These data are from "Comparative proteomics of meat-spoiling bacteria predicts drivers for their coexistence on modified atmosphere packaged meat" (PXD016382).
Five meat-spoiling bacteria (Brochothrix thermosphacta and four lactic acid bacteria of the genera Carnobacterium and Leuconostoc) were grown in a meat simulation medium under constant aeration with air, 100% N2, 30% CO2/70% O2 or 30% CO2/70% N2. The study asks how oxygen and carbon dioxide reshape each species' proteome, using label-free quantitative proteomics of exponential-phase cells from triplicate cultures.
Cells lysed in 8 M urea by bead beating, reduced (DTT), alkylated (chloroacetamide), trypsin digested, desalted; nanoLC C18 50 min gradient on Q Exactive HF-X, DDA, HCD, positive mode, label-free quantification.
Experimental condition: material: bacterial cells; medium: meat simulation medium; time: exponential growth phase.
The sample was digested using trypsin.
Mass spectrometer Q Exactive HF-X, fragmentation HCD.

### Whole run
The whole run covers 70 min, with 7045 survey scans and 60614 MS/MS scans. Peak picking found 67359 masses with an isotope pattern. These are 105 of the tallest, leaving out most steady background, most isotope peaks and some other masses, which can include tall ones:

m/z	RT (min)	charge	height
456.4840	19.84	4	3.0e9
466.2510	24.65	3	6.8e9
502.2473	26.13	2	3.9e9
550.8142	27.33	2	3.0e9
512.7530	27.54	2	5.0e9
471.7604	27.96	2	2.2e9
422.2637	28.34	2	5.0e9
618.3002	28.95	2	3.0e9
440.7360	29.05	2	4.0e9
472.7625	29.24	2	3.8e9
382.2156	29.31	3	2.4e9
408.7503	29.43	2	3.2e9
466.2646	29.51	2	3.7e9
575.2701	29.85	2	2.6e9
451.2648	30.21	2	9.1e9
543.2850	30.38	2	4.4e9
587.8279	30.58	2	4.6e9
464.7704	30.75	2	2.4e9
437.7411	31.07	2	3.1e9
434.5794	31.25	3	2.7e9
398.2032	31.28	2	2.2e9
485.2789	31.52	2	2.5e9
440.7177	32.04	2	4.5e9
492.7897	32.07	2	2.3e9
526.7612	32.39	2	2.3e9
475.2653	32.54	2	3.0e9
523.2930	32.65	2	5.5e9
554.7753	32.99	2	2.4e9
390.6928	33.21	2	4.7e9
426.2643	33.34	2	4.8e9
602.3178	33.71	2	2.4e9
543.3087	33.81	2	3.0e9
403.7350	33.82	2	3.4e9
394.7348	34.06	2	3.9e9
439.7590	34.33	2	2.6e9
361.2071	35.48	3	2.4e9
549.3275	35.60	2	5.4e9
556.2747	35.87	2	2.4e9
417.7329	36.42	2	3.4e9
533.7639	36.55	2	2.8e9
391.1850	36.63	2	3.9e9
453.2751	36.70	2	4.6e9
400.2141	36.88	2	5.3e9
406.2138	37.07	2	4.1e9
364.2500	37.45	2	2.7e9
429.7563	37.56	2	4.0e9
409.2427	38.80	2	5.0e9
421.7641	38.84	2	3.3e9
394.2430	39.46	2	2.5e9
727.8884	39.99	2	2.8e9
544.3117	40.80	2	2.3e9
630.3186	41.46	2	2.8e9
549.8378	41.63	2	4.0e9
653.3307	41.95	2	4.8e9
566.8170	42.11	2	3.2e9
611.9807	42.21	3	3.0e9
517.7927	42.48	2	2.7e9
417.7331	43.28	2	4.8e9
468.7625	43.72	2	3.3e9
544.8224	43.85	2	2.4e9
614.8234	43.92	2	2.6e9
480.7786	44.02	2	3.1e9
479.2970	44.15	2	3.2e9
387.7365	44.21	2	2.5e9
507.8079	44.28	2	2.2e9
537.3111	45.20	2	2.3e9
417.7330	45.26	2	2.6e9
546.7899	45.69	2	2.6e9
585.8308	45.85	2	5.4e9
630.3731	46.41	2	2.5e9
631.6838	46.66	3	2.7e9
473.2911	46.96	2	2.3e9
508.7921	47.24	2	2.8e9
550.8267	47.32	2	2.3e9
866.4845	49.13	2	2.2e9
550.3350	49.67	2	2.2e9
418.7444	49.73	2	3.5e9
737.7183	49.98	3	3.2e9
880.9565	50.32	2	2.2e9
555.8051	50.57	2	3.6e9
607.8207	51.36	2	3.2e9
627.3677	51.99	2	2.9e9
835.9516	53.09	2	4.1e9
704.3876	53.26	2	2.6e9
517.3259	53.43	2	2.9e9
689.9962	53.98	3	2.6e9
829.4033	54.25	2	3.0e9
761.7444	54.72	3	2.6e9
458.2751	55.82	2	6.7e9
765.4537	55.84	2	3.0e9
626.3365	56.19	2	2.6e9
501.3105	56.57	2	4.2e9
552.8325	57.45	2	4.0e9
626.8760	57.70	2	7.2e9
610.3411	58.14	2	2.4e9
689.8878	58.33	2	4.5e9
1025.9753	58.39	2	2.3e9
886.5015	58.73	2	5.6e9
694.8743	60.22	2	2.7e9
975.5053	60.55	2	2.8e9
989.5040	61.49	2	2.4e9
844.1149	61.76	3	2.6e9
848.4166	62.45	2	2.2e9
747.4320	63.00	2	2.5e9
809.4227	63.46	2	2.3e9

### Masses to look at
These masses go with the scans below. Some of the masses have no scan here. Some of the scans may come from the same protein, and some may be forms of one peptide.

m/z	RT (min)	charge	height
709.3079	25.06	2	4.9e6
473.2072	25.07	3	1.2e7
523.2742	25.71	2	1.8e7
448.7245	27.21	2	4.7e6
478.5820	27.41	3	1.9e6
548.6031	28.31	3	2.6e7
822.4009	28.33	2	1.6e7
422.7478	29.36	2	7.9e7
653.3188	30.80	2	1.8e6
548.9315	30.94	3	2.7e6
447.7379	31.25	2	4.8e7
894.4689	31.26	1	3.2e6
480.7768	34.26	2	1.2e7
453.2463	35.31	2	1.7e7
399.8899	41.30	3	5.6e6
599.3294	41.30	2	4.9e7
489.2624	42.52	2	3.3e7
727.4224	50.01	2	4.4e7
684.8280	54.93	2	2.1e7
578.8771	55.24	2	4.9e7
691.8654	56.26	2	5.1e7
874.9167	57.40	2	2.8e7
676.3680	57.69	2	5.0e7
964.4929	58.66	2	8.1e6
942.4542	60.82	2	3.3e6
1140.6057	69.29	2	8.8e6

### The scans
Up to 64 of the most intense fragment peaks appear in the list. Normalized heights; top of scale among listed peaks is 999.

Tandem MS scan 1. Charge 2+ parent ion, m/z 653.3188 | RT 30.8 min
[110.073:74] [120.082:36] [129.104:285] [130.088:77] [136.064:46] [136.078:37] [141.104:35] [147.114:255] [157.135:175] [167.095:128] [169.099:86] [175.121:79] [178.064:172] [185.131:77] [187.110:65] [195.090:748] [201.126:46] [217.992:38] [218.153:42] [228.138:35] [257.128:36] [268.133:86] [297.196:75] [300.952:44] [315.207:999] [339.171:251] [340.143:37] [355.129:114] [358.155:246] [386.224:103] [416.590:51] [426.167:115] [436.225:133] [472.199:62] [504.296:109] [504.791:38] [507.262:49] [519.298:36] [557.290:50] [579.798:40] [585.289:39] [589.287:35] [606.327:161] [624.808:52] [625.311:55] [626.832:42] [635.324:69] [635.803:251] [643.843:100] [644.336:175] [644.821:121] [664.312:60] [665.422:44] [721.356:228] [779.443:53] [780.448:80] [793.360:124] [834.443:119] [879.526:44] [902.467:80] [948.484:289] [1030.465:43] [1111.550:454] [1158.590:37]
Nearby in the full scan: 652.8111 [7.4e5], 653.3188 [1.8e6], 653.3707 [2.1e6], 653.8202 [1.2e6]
Shortlist: {"GHYNIDSSVASR": "99%"}
Source protein: Molecular chaperone (C122C_1273, A0A9Q3SWV6)
Explained peaks: immonium H at 110.073; immonium Y at 136.078; a(2) at 167.095; y(1) at 175.121; b(2) at 195.090; b(3)-H2O at 340.143; b(3) at 358.155; b(4) at 472.199; y(5) at 519.298; a(5) at 557.290; b(5) at 585.289; y(6) at 606.327; y(11)^2 at 624.808; y(11)^2 iso1 at 625.311; y(7) at 721.356; y(8) at 834.443; y(9) at 948.484; y(10) at 1111.550

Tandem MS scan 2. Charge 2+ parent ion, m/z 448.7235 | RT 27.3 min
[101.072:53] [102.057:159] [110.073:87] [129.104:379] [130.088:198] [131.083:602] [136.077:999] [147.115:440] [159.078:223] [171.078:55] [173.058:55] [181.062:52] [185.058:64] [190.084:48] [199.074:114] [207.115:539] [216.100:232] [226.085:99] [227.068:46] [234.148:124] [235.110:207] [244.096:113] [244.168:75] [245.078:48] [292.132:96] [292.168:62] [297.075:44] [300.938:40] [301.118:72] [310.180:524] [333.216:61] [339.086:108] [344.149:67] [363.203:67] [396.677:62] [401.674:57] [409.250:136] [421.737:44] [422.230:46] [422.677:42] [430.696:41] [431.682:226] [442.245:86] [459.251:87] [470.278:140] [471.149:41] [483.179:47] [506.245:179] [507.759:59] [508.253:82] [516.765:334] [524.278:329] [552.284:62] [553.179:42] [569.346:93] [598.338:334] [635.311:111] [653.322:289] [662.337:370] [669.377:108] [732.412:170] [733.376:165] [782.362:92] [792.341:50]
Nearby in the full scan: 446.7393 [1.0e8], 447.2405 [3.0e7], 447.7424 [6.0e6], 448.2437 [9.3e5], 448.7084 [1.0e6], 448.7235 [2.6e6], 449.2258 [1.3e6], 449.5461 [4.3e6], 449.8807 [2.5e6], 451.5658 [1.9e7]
Shortlist: {"YAGVSM[Oxidation]PR": "98%"}
Source protein: Molecular chaperone (C122C_1273, A0A9Q3SWV6)
Explained peaks: immonium Y at 136.077; a(2) at 207.115; b(2) at 235.110; b(3) at 292.132; y(4)-CH4SO at 442.245; y(4) at 506.245; y(6)-CH4SO at 598.338; y(6) at 662.337; y(7)-CH4SO at 669.377; y(7) at 733.376

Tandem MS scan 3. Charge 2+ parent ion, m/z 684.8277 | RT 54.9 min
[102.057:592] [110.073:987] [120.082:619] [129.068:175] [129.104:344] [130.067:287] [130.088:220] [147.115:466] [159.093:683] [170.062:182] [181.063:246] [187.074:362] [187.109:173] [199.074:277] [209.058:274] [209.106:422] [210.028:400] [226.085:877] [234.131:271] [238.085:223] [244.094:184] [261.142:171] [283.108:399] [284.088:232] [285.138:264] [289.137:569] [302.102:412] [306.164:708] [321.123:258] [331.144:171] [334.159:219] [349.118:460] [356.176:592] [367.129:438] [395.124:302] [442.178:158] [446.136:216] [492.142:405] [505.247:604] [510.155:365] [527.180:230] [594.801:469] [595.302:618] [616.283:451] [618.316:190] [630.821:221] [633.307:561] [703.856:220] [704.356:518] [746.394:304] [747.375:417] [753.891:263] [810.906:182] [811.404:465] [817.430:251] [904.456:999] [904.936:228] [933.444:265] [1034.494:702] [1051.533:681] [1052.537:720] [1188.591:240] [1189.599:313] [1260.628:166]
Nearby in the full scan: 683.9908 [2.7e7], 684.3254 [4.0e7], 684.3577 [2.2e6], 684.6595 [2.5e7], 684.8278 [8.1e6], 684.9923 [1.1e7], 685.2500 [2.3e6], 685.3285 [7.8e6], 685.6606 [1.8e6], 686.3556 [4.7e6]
Shortlist: {"WFTWENDLEK via the M+1 peak": "80%"}
Source protein: Polyketide cyclase (C122C_0636, A0A9Q3SZL0), if the peptide is right
Explained peaks: immonium E at 102.057; immonium F at 120.082; y(1)-H2O at 129.104; y(1)-NH3 at 130.088; y(1) at 147.115; immonium W at 159.093; a(2) at 306.164; b(2) at 334.159; y(5) at 618.316; y(7) at 933.444; y(8) at 1034.494

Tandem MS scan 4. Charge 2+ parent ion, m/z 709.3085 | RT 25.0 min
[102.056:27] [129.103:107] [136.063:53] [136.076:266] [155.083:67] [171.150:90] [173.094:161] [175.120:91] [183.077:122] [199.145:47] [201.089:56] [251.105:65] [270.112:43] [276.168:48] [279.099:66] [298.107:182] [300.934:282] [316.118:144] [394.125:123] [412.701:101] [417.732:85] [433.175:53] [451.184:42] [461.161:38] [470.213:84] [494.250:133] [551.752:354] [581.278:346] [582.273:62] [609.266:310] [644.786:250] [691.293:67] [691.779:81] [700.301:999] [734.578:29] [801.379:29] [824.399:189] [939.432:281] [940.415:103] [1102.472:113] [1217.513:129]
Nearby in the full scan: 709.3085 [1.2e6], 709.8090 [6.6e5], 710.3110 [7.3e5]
Shortlist: {"EADYDDKSSMTR": "99%"}
Source protein: Oxidoreductase (C122C_1060, A0ABP2B7Q4)
Explained peaks: a(1) at 102.056; immonium Y at 136.076; a(2) at 173.094; y(1) at 175.120; b(2)-H2O at 183.077; b(2) at 201.089; internal DY-CO at 251.105; y(2) at 276.168; internal DY at 279.099; b(3)-H2O at 298.107; b(3) at 316.118; internal DYD at 394.125; y(7)^2 at 412.701; b(4)-H2O at 461.161; y(8)^2 at 470.213; y(4) at 494.250; y(9)^2 at 551.752; y(5) at 581.278; y(10)^2 at 609.266; y(11)^2 at 644.786; precursor-H2O^2 at 700.301; y(7) at 824.399; y(8) at 939.432; y(9) at 1102.472; y(10) at 1217.513

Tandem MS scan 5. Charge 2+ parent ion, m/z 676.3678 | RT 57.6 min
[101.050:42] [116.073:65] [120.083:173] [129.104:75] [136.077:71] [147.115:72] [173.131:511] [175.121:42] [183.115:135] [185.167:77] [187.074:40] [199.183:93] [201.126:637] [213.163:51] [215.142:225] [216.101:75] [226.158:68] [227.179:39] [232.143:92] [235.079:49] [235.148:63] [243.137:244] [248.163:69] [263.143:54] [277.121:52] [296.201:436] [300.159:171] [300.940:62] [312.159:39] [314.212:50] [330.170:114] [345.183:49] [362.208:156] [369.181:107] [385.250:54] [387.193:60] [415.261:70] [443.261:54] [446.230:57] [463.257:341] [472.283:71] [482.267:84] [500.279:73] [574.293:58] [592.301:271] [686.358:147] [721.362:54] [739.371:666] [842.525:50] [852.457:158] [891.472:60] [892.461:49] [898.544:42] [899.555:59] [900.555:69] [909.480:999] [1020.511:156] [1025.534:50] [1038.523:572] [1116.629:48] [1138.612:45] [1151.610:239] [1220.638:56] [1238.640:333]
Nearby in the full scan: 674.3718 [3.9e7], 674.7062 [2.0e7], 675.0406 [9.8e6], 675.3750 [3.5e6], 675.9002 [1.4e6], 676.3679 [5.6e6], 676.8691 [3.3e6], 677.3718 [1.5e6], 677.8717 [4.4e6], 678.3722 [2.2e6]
Shortlist: {"ISLEGLFETNTK": "99%"}
Source protein: Polyketide cyclase (C122C_0636, A0A9Q3SZL0)
Explained peaks: immonium F at 120.083; y(1)-H2O at 129.104; y(1) at 147.115; a(2) at 173.131; b(2)-H2O at 183.115; internal EG at 187.074; b(2) at 201.126; internal LE-CO at 215.142; internal TN at 216.101; internal LE at 243.137; y(2) at 248.163; internal FE at 277.121; b(3)-H2O at 296.201; internal LEG at 300.159; internal SLE-H2O at 312.159; b(3) at 314.212; internal SLE at 330.170; y(3)-NH3 at 345.183; y(3) at 362.208; internal SLEG at 387.193; a(4) at 415.261; b(4) at 443.261; y(4)-NH3 at 446.230; y(4) at 463.257; a(5) at 472.283; b(5)-H2O at 482.267; b(5) at 500.279; y(5)-H2O at 574.293; y(5) at 592.301; y(6)-H2O at 721.362; y(6) at 739.371; y(7) at 852.457; y(8)-H2O at 891.472; y(8)-NH3 at 892.461; y(8) at 909.480; y(9)-H2O at 1020.511; y(9) at 1038.523; y(10) at 1151.610; y(11)-H2O at 1220.638; y(11) at 1238.640

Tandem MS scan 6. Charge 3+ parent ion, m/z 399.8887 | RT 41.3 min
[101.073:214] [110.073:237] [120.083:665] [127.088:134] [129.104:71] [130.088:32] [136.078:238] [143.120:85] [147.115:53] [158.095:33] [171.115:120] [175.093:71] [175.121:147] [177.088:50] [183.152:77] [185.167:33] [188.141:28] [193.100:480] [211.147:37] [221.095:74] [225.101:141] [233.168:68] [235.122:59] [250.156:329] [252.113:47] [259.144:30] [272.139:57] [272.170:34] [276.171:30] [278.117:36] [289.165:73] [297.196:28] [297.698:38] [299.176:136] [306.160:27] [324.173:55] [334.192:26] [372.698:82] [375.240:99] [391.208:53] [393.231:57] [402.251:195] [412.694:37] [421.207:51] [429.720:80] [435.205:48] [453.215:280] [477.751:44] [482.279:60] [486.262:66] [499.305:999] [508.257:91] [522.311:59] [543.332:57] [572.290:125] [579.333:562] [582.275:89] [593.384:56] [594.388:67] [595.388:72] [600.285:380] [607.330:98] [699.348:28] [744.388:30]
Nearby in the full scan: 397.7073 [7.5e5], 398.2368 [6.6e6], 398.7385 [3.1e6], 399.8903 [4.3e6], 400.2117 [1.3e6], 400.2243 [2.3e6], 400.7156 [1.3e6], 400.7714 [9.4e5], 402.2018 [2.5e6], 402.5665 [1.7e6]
Shortlist: {"HSVEFVPLNR": "99%"}
Source protein: Polyketide cyclase (C122C_0636, A0A9Q3SZL0)
Explained peaks: immonium H at 110.073; immonium F at 120.083; y(1)-NH3 at 158.095; y(1) at 175.121; internal PL-CO at 183.152; internal PL at 211.147; b(2) at 225.101; y(4)^2 at 250.156; y(2)-NH3 at 272.139; y(2) at 289.165; b(3)-H2O at 306.160; b(3) at 324.173; y(3) at 402.251; b(4)-H2O at 435.205; b(4) at 453.215; y(4)-NH3 at 482.279; y(4) at 499.305; a(5) at 572.290; b(5)-H2O at 582.275; b(5) at 600.285; b(6) at 699.348
Probable second peptide in the scan: GYGFVTR/2 at m/z 400.21, with b(2) at 221.095; y(2) at 276.171; b(3) at 278.117; y(3) at 375.240; y(4) at 522.311; y(5) at 579.333

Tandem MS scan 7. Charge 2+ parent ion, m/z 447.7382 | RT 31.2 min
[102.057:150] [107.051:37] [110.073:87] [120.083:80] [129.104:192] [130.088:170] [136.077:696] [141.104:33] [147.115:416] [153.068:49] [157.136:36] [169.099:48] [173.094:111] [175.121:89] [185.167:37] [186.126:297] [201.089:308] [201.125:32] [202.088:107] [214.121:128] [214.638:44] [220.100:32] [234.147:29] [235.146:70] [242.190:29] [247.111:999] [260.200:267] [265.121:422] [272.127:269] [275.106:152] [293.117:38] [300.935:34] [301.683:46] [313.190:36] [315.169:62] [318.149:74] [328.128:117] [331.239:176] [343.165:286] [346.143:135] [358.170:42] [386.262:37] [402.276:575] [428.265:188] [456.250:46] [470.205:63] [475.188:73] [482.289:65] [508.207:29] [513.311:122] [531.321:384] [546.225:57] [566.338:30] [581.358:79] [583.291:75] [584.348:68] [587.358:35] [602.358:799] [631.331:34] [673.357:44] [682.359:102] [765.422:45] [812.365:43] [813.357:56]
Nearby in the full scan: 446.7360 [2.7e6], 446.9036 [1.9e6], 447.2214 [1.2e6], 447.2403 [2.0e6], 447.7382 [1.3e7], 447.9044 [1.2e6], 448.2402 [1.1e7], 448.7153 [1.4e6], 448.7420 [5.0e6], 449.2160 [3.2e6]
Shortlist: {"EYAEAAIK": "99%"}
Source protein: Oxidoreductase (C122C_1060, A0ABP2B7Q4)
Explained peaks: a(1) at 102.057; y(1)-H2O at 129.104; y(1)-NH3 at 130.088; immonium Y at 136.077; y(1) at 147.115; internal AE-CO at 173.094; internal AE at 201.089; y(2)-H2O at 242.190; y(2) at 260.200; a(2) at 265.121; internal AEA at 272.127; b(2)-H2O at 275.106; b(2) at 293.117; y(6)^2 at 301.683; y(3) at 331.239; internal AEAA at 343.165; b(3)-H2O at 346.143; y(4) at 402.276; b(4)-H2O at 475.188; y(5)-H2O at 513.311; y(5) at 531.321; b(5)-H2O at 546.225; y(6)-H2O at 584.348; y(6) at 602.358; y(7) at 765.422

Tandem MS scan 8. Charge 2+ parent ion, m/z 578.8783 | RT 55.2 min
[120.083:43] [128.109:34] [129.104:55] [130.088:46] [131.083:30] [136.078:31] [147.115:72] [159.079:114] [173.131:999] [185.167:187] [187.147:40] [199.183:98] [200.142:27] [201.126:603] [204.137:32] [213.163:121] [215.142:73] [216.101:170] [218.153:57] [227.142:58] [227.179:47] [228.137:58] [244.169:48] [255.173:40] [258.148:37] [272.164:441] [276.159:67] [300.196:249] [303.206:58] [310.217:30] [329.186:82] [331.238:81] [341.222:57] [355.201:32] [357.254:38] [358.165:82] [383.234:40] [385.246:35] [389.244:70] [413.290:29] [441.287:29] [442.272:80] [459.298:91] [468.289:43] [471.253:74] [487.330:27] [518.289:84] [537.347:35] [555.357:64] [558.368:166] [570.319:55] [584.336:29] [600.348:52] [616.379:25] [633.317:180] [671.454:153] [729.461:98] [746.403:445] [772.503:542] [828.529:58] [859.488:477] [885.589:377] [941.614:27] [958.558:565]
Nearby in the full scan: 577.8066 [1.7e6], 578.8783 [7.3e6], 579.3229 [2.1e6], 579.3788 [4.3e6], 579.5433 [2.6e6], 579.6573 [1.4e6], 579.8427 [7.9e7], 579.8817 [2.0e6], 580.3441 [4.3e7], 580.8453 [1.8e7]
Shortlist: {"TGIITIVQIAK": "99%"}
Source protein: Molecular chaperone (C122C_1273, A0A9Q3SWV6)
Explained peaks: y(1)-H2O at 129.104; y(1)-NH3 at 130.088; a(2) at 131.083; y(1) at 147.115; b(2) at 159.079; y(2)-H2O at 200.142; y(2)-NH3 at 201.126; y(2) at 218.153; a(3) at 244.169; b(3) at 272.164; y(3) at 331.238; internal IVQ at 341.222; a(4) at 357.254; b(4) at 385.246; y(4)-H2O at 441.287; y(4)-NH3 at 442.272; y(4) at 459.298; b(5)-H2O at 468.289; y(5) at 558.368; y(6) at 671.454; y(7) at 772.503; y(8) at 885.589

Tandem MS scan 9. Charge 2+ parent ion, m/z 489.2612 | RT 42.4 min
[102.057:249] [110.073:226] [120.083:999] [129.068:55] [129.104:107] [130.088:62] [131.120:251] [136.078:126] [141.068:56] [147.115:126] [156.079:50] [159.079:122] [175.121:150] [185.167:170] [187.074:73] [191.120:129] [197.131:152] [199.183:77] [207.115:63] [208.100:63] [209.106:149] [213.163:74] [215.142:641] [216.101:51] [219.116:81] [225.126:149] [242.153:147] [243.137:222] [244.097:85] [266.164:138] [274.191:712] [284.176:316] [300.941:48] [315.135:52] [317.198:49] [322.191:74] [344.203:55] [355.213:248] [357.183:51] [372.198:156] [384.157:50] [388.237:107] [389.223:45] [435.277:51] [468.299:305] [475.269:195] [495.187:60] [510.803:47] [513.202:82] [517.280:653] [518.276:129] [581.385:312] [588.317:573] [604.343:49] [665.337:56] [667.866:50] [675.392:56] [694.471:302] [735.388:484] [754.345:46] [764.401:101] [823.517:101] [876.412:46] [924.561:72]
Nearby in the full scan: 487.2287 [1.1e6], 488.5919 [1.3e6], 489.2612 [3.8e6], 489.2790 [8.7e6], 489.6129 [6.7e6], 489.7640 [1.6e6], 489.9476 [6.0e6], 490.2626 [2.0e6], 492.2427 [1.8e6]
Shortlist: {"ELFAGADVR": "99%"}
Source protein: Oxidoreductase (C122C_1060, A0ABP2B7Q4)
Explained peaks: a(1) at 102.057; immonium F at 120.083; internal AG at 129.068; internal AD-CO at 159.079; y(1) at 175.121; internal AD at 187.074; internal FA-CO at 191.120; a(2) at 215.142; internal FA at 219.116; b(2)-H2O at 225.126; b(2) at 243.137; internal GAD at 244.097; y(2) at 274.191; internal AGAD at 315.135; b(3)-H2O at 372.198; y(3) at 389.223; y(5) at 517.280; y(6) at 588.317; y(7) at 735.388

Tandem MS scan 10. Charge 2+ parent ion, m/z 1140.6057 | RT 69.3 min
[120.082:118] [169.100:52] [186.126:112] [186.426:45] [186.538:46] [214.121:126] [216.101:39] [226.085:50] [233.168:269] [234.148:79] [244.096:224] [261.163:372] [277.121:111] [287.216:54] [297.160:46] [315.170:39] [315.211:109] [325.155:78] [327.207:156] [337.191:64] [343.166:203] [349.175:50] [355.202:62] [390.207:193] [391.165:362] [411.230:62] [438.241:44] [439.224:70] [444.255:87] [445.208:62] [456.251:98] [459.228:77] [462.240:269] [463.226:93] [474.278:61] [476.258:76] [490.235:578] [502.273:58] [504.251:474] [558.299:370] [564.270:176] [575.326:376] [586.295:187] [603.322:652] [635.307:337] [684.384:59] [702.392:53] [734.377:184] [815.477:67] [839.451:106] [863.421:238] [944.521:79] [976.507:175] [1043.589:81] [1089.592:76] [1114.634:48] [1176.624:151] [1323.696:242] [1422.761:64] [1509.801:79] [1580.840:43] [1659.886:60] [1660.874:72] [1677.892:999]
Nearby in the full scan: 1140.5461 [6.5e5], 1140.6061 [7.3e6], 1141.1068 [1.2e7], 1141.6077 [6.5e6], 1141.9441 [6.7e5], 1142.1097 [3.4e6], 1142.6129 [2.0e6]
Shortlist: {"IFENVPASVFSLIEVATNDSK": "99%"}
Source protein: Polyketide cyclase (C122C_0636, A0A9Q3SZL0)
Explained peaks: immonium F at 120.082; internal PA at 169.100; internal NV-CO at 186.126; internal NV at 214.121; internal TN at 216.101; internal EN-H2O at 226.085; a(2) at 233.168; y(2) at 234.148; internal EN at 244.096; b(2) at 261.163; internal FE at 277.121; internal ENV-H2O at 325.155; internal ENV at 343.166; y(3) at 349.175; internal VPAS at 355.202; b(3) at 390.207; internal FEN at 391.165; y(4)-H2O at 445.208; a(4) at 476.258; internal FENV at 490.235; internal PASVF at 502.273; b(4) at 504.251; y(5) at 564.270; a(5) at 575.326; b(5)-NH3 at 586.295; b(5) at 603.322; y(6) at 635.307; y(7) at 734.377; y(16)^2 at 839.451; y(8) at 863.421; y(9) at 976.507; y(10) at 1089.592; y(11) at 1176.624; y(12) at 1323.696; y(13) at 1422.761; y(14) at 1509.801; y(15) at 1580.840; y(16)-H2O at 1659.886; y(16)-NH3 at 1660.874; y(16) at 1677.892

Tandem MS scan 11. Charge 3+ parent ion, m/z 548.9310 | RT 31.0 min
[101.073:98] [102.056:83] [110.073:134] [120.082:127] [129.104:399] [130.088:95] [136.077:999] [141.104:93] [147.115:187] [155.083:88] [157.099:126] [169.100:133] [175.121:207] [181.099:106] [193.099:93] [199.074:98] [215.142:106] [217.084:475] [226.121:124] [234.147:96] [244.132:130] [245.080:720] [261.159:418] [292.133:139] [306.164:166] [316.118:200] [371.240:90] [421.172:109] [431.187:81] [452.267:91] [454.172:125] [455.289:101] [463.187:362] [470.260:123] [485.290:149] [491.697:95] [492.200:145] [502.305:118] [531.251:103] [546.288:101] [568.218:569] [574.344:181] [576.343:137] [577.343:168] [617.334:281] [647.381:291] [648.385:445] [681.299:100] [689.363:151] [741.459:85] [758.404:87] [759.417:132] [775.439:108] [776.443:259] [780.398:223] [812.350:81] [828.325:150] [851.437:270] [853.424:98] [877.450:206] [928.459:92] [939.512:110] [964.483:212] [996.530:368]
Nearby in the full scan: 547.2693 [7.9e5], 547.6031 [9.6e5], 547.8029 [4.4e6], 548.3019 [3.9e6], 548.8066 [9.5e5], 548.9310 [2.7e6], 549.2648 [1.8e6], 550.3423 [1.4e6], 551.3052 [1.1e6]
Shortlist: {"HN[Deamidated]SNNLSSTDSQALR": "55%", "HNSN[Deamidated]NLSSTDSQALR": "25%"}
Source protein: Molecular chaperone (C122C_1273, A0A9Q3SWV6), if the peptide is right
Explained peaks, assuming the first: immonium Q at 101.073; immonium H at 110.073; y(1) at 175.121; b(4) at 454.172; b(5) at 568.218; y(5) at 574.344; b(6) at 681.299; y(6) at 689.363; y(8) at 877.450; y(9) at 964.483

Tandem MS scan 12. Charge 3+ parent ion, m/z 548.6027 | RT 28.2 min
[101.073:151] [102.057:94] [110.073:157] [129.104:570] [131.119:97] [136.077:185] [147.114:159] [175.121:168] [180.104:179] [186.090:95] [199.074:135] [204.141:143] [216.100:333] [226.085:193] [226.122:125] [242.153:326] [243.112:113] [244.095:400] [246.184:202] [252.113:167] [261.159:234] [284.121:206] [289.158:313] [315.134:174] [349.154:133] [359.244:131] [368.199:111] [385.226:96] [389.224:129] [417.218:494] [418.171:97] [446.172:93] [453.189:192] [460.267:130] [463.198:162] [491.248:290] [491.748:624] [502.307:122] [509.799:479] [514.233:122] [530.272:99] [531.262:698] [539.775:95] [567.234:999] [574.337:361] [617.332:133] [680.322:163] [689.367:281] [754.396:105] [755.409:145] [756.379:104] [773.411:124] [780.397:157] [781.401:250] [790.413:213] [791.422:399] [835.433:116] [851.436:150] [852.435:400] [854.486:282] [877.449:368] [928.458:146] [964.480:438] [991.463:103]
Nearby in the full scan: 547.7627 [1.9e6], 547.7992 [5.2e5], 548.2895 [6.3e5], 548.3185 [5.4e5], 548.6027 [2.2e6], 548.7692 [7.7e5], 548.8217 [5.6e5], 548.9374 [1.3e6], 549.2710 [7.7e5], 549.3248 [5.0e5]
Shortlist: {"HNSNNLSSTDSQALR": "99%"}
Source protein: Molecular chaperone (C122C_1273, A0A9Q3SWV6)
Explained peaks: immonium Q at 101.073; immonium H at 110.073; y(1) at 175.121; b(2) at 252.113; b(5)^2 at 284.121; y(3) at 359.244; b(4) at 453.189; b(5) at 567.234; y(5) at 574.337; b(6) at 680.322; y(6) at 689.367; y(7) at 790.413; y(8) at 877.449; y(9) at 964.480
Probable second peptide in the scan: NEAYDAAVNK/2 at m/z 547.77, with y(1) at 147.114; b(2) at 244.095; y(2) at 261.159; b(3) at 315.134; y(5) at 502.307; y(6) at 617.332; y(7) at 780.397; y(8) at 851.436

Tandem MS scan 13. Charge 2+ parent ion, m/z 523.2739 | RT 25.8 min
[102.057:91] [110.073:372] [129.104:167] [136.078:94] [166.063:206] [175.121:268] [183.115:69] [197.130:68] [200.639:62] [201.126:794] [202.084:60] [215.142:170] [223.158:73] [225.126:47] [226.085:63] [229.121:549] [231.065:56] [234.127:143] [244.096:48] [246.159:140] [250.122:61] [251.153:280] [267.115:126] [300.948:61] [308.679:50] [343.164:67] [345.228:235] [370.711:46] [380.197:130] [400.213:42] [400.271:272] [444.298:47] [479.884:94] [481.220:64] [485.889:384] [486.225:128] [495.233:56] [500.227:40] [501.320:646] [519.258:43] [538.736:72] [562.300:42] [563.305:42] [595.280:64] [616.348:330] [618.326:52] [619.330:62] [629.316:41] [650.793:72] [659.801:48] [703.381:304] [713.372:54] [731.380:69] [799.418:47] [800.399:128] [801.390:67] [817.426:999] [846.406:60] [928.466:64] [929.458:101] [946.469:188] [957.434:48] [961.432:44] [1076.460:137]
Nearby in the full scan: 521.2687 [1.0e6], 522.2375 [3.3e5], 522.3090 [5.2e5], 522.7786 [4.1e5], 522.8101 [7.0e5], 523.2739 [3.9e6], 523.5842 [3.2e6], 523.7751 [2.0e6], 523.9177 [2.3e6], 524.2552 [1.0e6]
Shortlist: {"VENSDGVVAR": "99%"}
Source protein: Hydrolase (KIJ12_09110, A0A9Q3XTP2)
Explained peaks: immonium E at 102.057; y(1) at 175.121; a(2) at 201.126; internal NS at 202.084; internal EN-H2O at 226.085; b(2) at 229.121; internal EN at 244.096; y(2) at 246.159; y(6)^2 at 308.679; b(3) at 343.164; y(3) at 345.228; y(8)-H2O^2 at 400.213; y(4) at 444.298; y(5) at 501.320; y(6) at 616.348; y(7) at 703.381; y(8)-H2O at 799.418; y(8)-NH3 at 800.399; y(8) at 817.426; y(9)-H2O at 928.466; y(9) at 946.469

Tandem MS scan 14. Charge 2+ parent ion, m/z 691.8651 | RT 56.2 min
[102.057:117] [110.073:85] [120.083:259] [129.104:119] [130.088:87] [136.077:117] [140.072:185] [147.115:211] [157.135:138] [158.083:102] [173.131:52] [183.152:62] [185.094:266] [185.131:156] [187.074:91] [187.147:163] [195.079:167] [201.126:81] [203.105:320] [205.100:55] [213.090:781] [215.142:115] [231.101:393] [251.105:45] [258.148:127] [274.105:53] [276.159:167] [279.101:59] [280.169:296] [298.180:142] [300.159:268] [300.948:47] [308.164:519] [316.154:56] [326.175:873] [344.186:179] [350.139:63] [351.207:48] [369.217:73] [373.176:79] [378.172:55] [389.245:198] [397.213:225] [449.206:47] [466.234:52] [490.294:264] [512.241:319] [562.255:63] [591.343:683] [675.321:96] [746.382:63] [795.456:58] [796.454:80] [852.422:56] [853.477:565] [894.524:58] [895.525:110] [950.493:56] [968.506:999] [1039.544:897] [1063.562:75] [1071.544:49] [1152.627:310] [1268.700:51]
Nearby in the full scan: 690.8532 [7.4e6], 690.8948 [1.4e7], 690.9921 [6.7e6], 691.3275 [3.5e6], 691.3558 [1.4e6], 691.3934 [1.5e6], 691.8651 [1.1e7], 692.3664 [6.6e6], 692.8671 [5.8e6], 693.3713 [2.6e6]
Shortlist: {"ETLADYVTTLEK": "99%"}
Source protein: Oxidoreductase (C122C_1060, A0ABP2B7Q4)
Explained peaks: a(1) at 102.057; y(1)-H2O at 129.104; y(1)-NH3 at 130.088; immonium Y at 136.077; y(1) at 147.115; internal LA-CO at 157.135; internal VT-CO at 173.131; internal LA at 185.131; internal AD at 187.074; internal TL-CO at 187.147; internal VT at 201.126; a(2) at 203.105; b(2)-H2O at 213.090; internal TL at 215.142; b(2) at 231.101; internal DY-CO at 251.105; y(2)-H2O at 258.148; y(2) at 276.159; internal DY at 279.101; internal LAD at 300.159; b(3)-H2O at 326.175; b(3) at 344.186; internal ADY at 350.139; internal DYV at 378.172; y(3) at 389.245; b(4)-H2O at 397.213; internal ADYV at 449.206; y(4) at 490.294; b(5)-H2O at 512.241; y(5) at 591.343; y(7) at 853.477; y(8)-H2O at 950.493; y(8) at 968.506; y(9) at 1039.544; y(10) at 1152.627

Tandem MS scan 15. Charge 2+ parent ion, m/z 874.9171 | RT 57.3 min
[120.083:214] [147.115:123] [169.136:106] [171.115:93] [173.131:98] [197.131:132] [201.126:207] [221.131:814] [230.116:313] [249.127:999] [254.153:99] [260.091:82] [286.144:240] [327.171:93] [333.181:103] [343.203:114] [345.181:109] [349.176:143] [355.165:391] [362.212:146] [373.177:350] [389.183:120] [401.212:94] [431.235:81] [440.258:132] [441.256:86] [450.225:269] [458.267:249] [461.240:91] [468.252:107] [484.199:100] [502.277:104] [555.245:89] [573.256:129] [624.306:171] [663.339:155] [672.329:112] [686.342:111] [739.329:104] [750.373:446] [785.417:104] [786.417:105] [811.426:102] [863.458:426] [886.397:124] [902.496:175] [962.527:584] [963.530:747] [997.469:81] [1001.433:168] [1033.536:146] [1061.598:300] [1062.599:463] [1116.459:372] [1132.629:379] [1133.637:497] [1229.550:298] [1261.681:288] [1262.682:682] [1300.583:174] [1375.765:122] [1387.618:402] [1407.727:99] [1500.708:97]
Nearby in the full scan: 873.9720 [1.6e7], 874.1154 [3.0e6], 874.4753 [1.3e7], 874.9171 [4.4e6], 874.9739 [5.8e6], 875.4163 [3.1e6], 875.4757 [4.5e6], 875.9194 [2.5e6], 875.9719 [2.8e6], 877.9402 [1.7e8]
Shortlist: {"TFISALDDFDYQDAK": "99%"}
Source protein: Molecular chaperone (C122C_1273, A0A9Q3SWV6)
Explained peaks: immonium F at 120.083; y(1) at 147.115; y(2)-NH3 at 201.126; a(2) at 221.131; b(2) at 249.127; y(3) at 333.181; b(3) at 362.212; b(4)-H2O at 431.235; y(4) at 461.240; b(5)-H2O at 502.277; y(5) at 624.306; y(6) at 739.329; y(7) at 886.397; y(8) at 1001.433; y(9) at 1116.459; y(10) at 1229.550; y(11) at 1300.583; y(12) at 1387.618; y(13) at 1500.708
Probable second peptide in the scan: IGDSIEAVVISNVTSDK/2 at m/z 873.97, with b(2) at 171.115; b(3) at 286.144; y(3) at 349.176; b(4) at 373.177; y(4) at 450.225; y(6) at 663.339; b(7) at 686.342; y(7) at 750.373; b(8) at 785.417; y(8) at 863.458; y(9) at 962.527; y(10) at 1061.598; y(11) at 1132.629; y(12) at 1261.681

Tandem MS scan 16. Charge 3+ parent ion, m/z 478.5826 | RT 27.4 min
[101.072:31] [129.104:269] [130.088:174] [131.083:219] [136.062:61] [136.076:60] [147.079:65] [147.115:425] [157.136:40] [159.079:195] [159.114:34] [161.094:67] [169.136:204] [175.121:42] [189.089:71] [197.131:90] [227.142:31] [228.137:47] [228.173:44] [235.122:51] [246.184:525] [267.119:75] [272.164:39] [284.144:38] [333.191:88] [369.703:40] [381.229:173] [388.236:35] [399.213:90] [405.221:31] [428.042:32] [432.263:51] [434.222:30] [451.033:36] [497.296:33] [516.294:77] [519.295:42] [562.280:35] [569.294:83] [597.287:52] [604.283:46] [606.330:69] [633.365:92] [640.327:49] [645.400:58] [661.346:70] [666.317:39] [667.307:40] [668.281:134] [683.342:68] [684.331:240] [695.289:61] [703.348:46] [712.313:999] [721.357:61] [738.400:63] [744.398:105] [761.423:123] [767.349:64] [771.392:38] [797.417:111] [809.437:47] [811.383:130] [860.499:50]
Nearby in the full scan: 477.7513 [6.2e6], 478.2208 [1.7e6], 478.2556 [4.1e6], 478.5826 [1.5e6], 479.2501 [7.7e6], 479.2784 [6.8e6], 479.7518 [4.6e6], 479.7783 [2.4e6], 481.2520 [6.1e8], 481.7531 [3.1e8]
Against scan 1, this peptide measures about 128.10 Da heavier. Shared peaks include that scan's y(1), y(5), y(6) and y(7).
Shortlist: {"KGHYNIDSSVASR": "90%"}
Source protein: Molecular chaperone (C122C_1273, A0A9Q3SWV6)
Explained peaks: immonium Y at 136.076; y(1) at 175.121; y(3) at 333.191; y(4) at 432.263; y(5) at 519.295; y(6) at 606.330; y(7)-H2O at 703.348; y(7) at 721.357; b(7)-NH3 at 811.383
Probable second peptide in the scan: SALNGMPHK/2 at m/z 477.75, with y(1) at 147.115; b(2) at 159.079; b(3) at 272.164; y(3) at 381.229; y(5) at 569.294; y(6) at 683.342

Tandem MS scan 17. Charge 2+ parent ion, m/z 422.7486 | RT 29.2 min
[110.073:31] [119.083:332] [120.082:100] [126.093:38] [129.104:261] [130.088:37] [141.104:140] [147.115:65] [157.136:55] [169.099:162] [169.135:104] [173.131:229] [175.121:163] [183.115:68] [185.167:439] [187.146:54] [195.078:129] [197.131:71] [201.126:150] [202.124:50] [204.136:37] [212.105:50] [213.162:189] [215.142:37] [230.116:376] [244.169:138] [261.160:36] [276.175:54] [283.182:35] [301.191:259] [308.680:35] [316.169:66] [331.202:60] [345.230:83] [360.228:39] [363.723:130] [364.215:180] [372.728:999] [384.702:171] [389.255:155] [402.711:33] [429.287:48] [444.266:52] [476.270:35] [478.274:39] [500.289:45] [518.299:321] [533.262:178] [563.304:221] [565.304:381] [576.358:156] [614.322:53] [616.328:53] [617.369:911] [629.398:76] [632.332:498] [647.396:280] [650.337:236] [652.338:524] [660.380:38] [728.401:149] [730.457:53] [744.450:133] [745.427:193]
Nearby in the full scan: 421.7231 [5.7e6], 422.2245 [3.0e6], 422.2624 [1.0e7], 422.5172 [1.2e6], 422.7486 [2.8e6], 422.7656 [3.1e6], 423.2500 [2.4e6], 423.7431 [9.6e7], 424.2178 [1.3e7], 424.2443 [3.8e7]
Shortlist: {"VLVSDSPK": "98%"}
Source protein: Oxidoreductase (C122C_1060, A0ABP2B7Q4)
Explained peaks: y(1)-H2O at 129.104; y(1)-NH3 at 130.088; y(1) at 147.115; a(2) at 185.167; b(2) at 213.162; y(2) at 244.169; y(3) at 331.202; y(5) at 533.262; y(6)-H2O at 614.322; y(6) at 632.332
Probable second peptide in the scan: VPAFKPGK/2 at m/z 422.26, with b(2) at 197.131; y(2) at 204.136; y(3) at 301.191; y(4) at 429.287; y(5) at 576.358; y(6) at 647.396; y(7) at 744.450

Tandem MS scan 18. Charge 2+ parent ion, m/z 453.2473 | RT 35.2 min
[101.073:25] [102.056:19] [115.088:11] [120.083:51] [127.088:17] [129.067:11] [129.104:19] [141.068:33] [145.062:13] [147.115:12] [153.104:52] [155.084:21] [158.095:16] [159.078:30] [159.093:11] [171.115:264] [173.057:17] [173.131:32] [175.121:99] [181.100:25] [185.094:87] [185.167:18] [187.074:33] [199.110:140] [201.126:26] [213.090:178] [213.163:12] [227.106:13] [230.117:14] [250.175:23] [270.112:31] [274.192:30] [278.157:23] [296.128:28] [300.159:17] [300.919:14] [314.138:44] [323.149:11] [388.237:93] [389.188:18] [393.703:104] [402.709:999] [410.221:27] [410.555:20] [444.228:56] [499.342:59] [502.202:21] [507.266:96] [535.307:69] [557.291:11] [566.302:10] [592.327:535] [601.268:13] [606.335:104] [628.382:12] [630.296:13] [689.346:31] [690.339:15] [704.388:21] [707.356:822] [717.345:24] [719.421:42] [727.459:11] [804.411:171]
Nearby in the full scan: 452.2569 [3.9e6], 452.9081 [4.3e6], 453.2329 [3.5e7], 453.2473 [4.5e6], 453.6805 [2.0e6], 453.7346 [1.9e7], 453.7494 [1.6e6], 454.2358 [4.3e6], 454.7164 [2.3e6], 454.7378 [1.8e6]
Shortlist: {"ADIVTQMK": "90%"}
Source protein: Molecular chaperone (C122C_1273, A0A9Q3SWV6)
Explained peaks: immonium Q at 101.073; y(1)-H2O at 129.104; y(1) at 147.115; a(2) at 159.078; b(2) at 187.074; y(2) at 278.157; b(3) at 300.159; y(3)-NH3 at 389.188; y(4) at 507.266; y(5) at 606.335; y(6) at 719.421
Probable second peptide in the scan: TPDGFNVR/2 at m/z 453.23, with y(1) at 175.121; b(2) at 199.110; y(2) at 274.192; b(3) at 314.138; y(3) at 388.237; y(4) at 535.307; y(5) at 592.327; y(6) at 707.356; y(7) at 804.411

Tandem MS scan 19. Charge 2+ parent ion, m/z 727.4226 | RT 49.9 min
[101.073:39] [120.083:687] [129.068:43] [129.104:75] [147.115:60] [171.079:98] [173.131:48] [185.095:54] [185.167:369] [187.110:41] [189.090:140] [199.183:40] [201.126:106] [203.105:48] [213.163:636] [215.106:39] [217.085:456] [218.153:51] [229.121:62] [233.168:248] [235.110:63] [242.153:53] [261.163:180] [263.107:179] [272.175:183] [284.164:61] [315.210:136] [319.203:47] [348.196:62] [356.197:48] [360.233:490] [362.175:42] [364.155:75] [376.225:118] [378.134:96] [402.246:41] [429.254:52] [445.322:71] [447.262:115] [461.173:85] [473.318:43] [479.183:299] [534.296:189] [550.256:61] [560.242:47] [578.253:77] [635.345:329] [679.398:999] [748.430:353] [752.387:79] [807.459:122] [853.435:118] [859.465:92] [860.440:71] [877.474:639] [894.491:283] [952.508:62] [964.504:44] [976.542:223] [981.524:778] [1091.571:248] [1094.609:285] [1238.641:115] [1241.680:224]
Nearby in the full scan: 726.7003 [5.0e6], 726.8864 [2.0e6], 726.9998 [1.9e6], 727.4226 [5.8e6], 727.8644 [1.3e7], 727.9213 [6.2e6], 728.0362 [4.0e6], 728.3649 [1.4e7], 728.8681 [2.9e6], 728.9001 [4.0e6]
Shortlist: {"VLFISSQPGGPVPR": "99%"}
Source protein: Oxidoreductase (C122C_1060, A0ABP2B7Q4)
Explained peaks: immonium Q at 101.073; immonium F at 120.083; internal IS-CO at 173.131; a(2) at 185.167; internal IS at 201.126; b(2) at 213.163; internal LF-CO at 233.168; internal LF at 261.163; y(2) at 272.175; internal FIS at 348.196; b(3) at 360.233; a(4) at 445.322; b(4) at 473.318; y(7) at 679.398; y(8) at 807.459; y(9) at 894.491; y(10)-NH3 at 964.504; y(10) at 981.524; y(11) at 1094.609; y(12) at 1241.680
Probable second peptide in the scan: TDFDVELTSAGTAK/2 at m/z 727.86, with y(1) at 147.115; b(2) at 217.085; y(2) at 218.153; y(3) at 319.203; b(3) at 364.155; y(4) at 376.225; y(5) at 447.262; b(4) at 479.183; y(6) at 534.296; b(5) at 578.253; y(7) at 635.345; y(8) at 748.430; y(9) at 877.474; y(10) at 976.542; y(11) at 1091.571; y(12) at 1238.641

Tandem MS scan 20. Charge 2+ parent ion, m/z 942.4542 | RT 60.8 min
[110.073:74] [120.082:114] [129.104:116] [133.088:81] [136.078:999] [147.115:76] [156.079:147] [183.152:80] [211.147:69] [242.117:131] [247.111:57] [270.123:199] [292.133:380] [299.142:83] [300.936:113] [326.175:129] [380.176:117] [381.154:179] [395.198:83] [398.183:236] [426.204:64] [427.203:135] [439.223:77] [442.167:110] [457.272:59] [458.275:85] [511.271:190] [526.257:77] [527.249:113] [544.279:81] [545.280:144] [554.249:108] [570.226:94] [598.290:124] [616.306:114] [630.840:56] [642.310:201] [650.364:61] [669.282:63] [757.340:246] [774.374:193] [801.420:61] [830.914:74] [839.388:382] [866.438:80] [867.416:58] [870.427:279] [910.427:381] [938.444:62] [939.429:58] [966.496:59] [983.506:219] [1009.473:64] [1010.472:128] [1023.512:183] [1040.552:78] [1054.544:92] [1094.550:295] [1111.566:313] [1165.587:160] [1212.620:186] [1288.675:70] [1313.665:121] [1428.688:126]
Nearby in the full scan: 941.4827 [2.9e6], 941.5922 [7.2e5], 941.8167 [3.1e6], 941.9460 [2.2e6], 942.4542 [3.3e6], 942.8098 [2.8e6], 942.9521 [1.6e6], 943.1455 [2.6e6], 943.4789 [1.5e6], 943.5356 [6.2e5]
Shortlist: unknown

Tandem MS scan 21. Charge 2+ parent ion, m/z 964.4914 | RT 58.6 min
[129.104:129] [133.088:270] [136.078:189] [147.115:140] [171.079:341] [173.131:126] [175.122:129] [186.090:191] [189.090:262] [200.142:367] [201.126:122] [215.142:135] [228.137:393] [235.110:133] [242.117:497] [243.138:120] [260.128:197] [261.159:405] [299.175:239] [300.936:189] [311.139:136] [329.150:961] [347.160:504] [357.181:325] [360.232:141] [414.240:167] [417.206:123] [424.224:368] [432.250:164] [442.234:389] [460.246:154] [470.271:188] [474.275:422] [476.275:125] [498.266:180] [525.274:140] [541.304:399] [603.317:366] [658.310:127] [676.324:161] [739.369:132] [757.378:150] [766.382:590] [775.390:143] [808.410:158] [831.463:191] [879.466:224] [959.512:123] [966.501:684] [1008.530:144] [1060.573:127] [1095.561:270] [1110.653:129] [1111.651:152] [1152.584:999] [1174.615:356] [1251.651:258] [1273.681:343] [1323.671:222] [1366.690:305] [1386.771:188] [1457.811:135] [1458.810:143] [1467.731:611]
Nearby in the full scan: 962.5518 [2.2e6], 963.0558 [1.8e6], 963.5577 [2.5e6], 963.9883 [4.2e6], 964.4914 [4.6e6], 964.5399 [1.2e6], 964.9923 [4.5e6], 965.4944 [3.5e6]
Shortlist: {"TSASITDVWSLYENVNK via the M+1 peak": "99%"}
Source protein: Polyketide cyclase (C122C_0636, A0A9Q3SZL0)
Explained peaks: y(1)-H2O at 129.104; immonium Y at 136.078; y(1) at 147.115; b(2)-H2O at 171.079; internal SI-CO at 173.131; b(2) at 189.090; internal SI at 201.126; internal IT at 215.142; b(3)-H2O at 242.117; b(3) at 260.128; y(2) at 261.159; b(4)-H2O at 329.150; b(4) at 347.160; y(3) at 360.232; internal SITD at 417.206; a(5) at 432.250; b(5)-H2O at 442.234; b(5) at 460.246; y(4) at 474.275; y(5) at 603.317; b(7)-H2O at 658.310; b(7) at 676.324; b(8)-H2O at 757.378; y(6) at 766.382; b(8) at 775.390; y(7) at 879.466; y(8) at 966.501; y(9) at 1152.584; y(10) at 1251.651; y(11) at 1366.690; y(12) at 1467.731

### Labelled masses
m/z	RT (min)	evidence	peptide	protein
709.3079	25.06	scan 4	EADYDDKSSMTR	Oxidoreductase (A0ABP2B7Q4)
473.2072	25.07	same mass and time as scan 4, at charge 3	EADYDDKSSMTR	Oxidoreductase (A0ABP2B7Q4)
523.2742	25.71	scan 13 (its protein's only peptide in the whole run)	VENSDGVVAR	Hydrolase (A0A9Q3XTP2) (rests on one peptide)
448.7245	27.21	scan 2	YAGVSM[Oxidation]PR	Molecular chaperone (A0A9Q3SWV6)
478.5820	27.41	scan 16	KGHYNIDSSVASR	Molecular chaperone (A0A9Q3SWV6)
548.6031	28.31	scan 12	HNSNNLSSTDSQALR	Molecular chaperone (A0A9Q3SWV6)
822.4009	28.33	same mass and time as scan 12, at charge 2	HNSNNLSSTDSQALR	Molecular chaperone (A0A9Q3SWV6)
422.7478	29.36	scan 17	VLVSDSPK	Oxidoreductase (A0ABP2B7Q4)
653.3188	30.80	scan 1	GHYNIDSSVASR	Molecular chaperone (A0A9Q3SWV6)
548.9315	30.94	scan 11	HN[Deamidated]SNNLSSTDSQALR (uncertain)	Molecular chaperone (A0A9Q3SWV6), if the peptide is right
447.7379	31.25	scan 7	EYAEAAIK	Oxidoreductase (A0ABP2B7Q4)
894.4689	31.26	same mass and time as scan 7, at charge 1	EYAEAAIK	Oxidoreductase (A0ABP2B7Q4)
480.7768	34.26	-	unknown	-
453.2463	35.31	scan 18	ADIVTQMK	Molecular chaperone (A0A9Q3SWV6)
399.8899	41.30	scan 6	HSVEFVPLNR	Polyketide cyclase (A0A9Q3SZL0)
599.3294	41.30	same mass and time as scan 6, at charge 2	HSVEFVPLNR	Polyketide cyclase (A0A9Q3SZL0)
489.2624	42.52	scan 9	ELFAGADVR	Oxidoreductase (A0ABP2B7Q4)
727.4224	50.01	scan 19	VLFISSQPGGPVPR	Oxidoreductase (A0ABP2B7Q4)
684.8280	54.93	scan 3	WFTWENDLEK via the M+1 peak (uncertain)	Polyketide cyclase (A0A9Q3SZL0), if the peptide is right
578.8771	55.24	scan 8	TGIITIVQIAK	Molecular chaperone (A0A9Q3SWV6)
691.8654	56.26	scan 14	ETLADYVTTLEK	Oxidoreductase (A0ABP2B7Q4)
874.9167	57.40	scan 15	TFISALDDFDYQDAK	Molecular chaperone (A0A9Q3SWV6)
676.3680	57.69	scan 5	ISLEGLFETNTK	Polyketide cyclase (A0A9Q3SZL0)
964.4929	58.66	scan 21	TSASITDVWSLYENVNK via the M+1 peak	Polyketide cyclase (A0A9Q3SZL0)
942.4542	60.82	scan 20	unknown	-
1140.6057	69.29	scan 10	IFENVPASVFSLIEVATNDSK	Polyketide cyclase (A0A9Q3SZL0)

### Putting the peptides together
- Scans 1, 2, 8, 12, 15, 16 and 18: 7 peptides of Molecular chaperone (C122C_1273, A0A9Q3SWV6). These scans cover residues 28-35, 50-64, 79-93, 100-123 and 147-154 of its 172 residues. Scan 11 may belong here too.
- Scans 4, 7, 9, 14, 17 and 19: 6 peptides of Oxidoreductase (C122C_1060, A0ABP2B7Q4). These scans cover residues 41-61, 69-82, 174-189 and 221-232 of its 284 residues.
- Scans 5, 6, 10 and 21: 4 peptides of Polyketide cyclase (C122C_0636, A0A9Q3SZL0). These scans cover residues 9-25, 36-47, 101-110 and 123-143 of its 144 residues. Scan 3 may belong here too.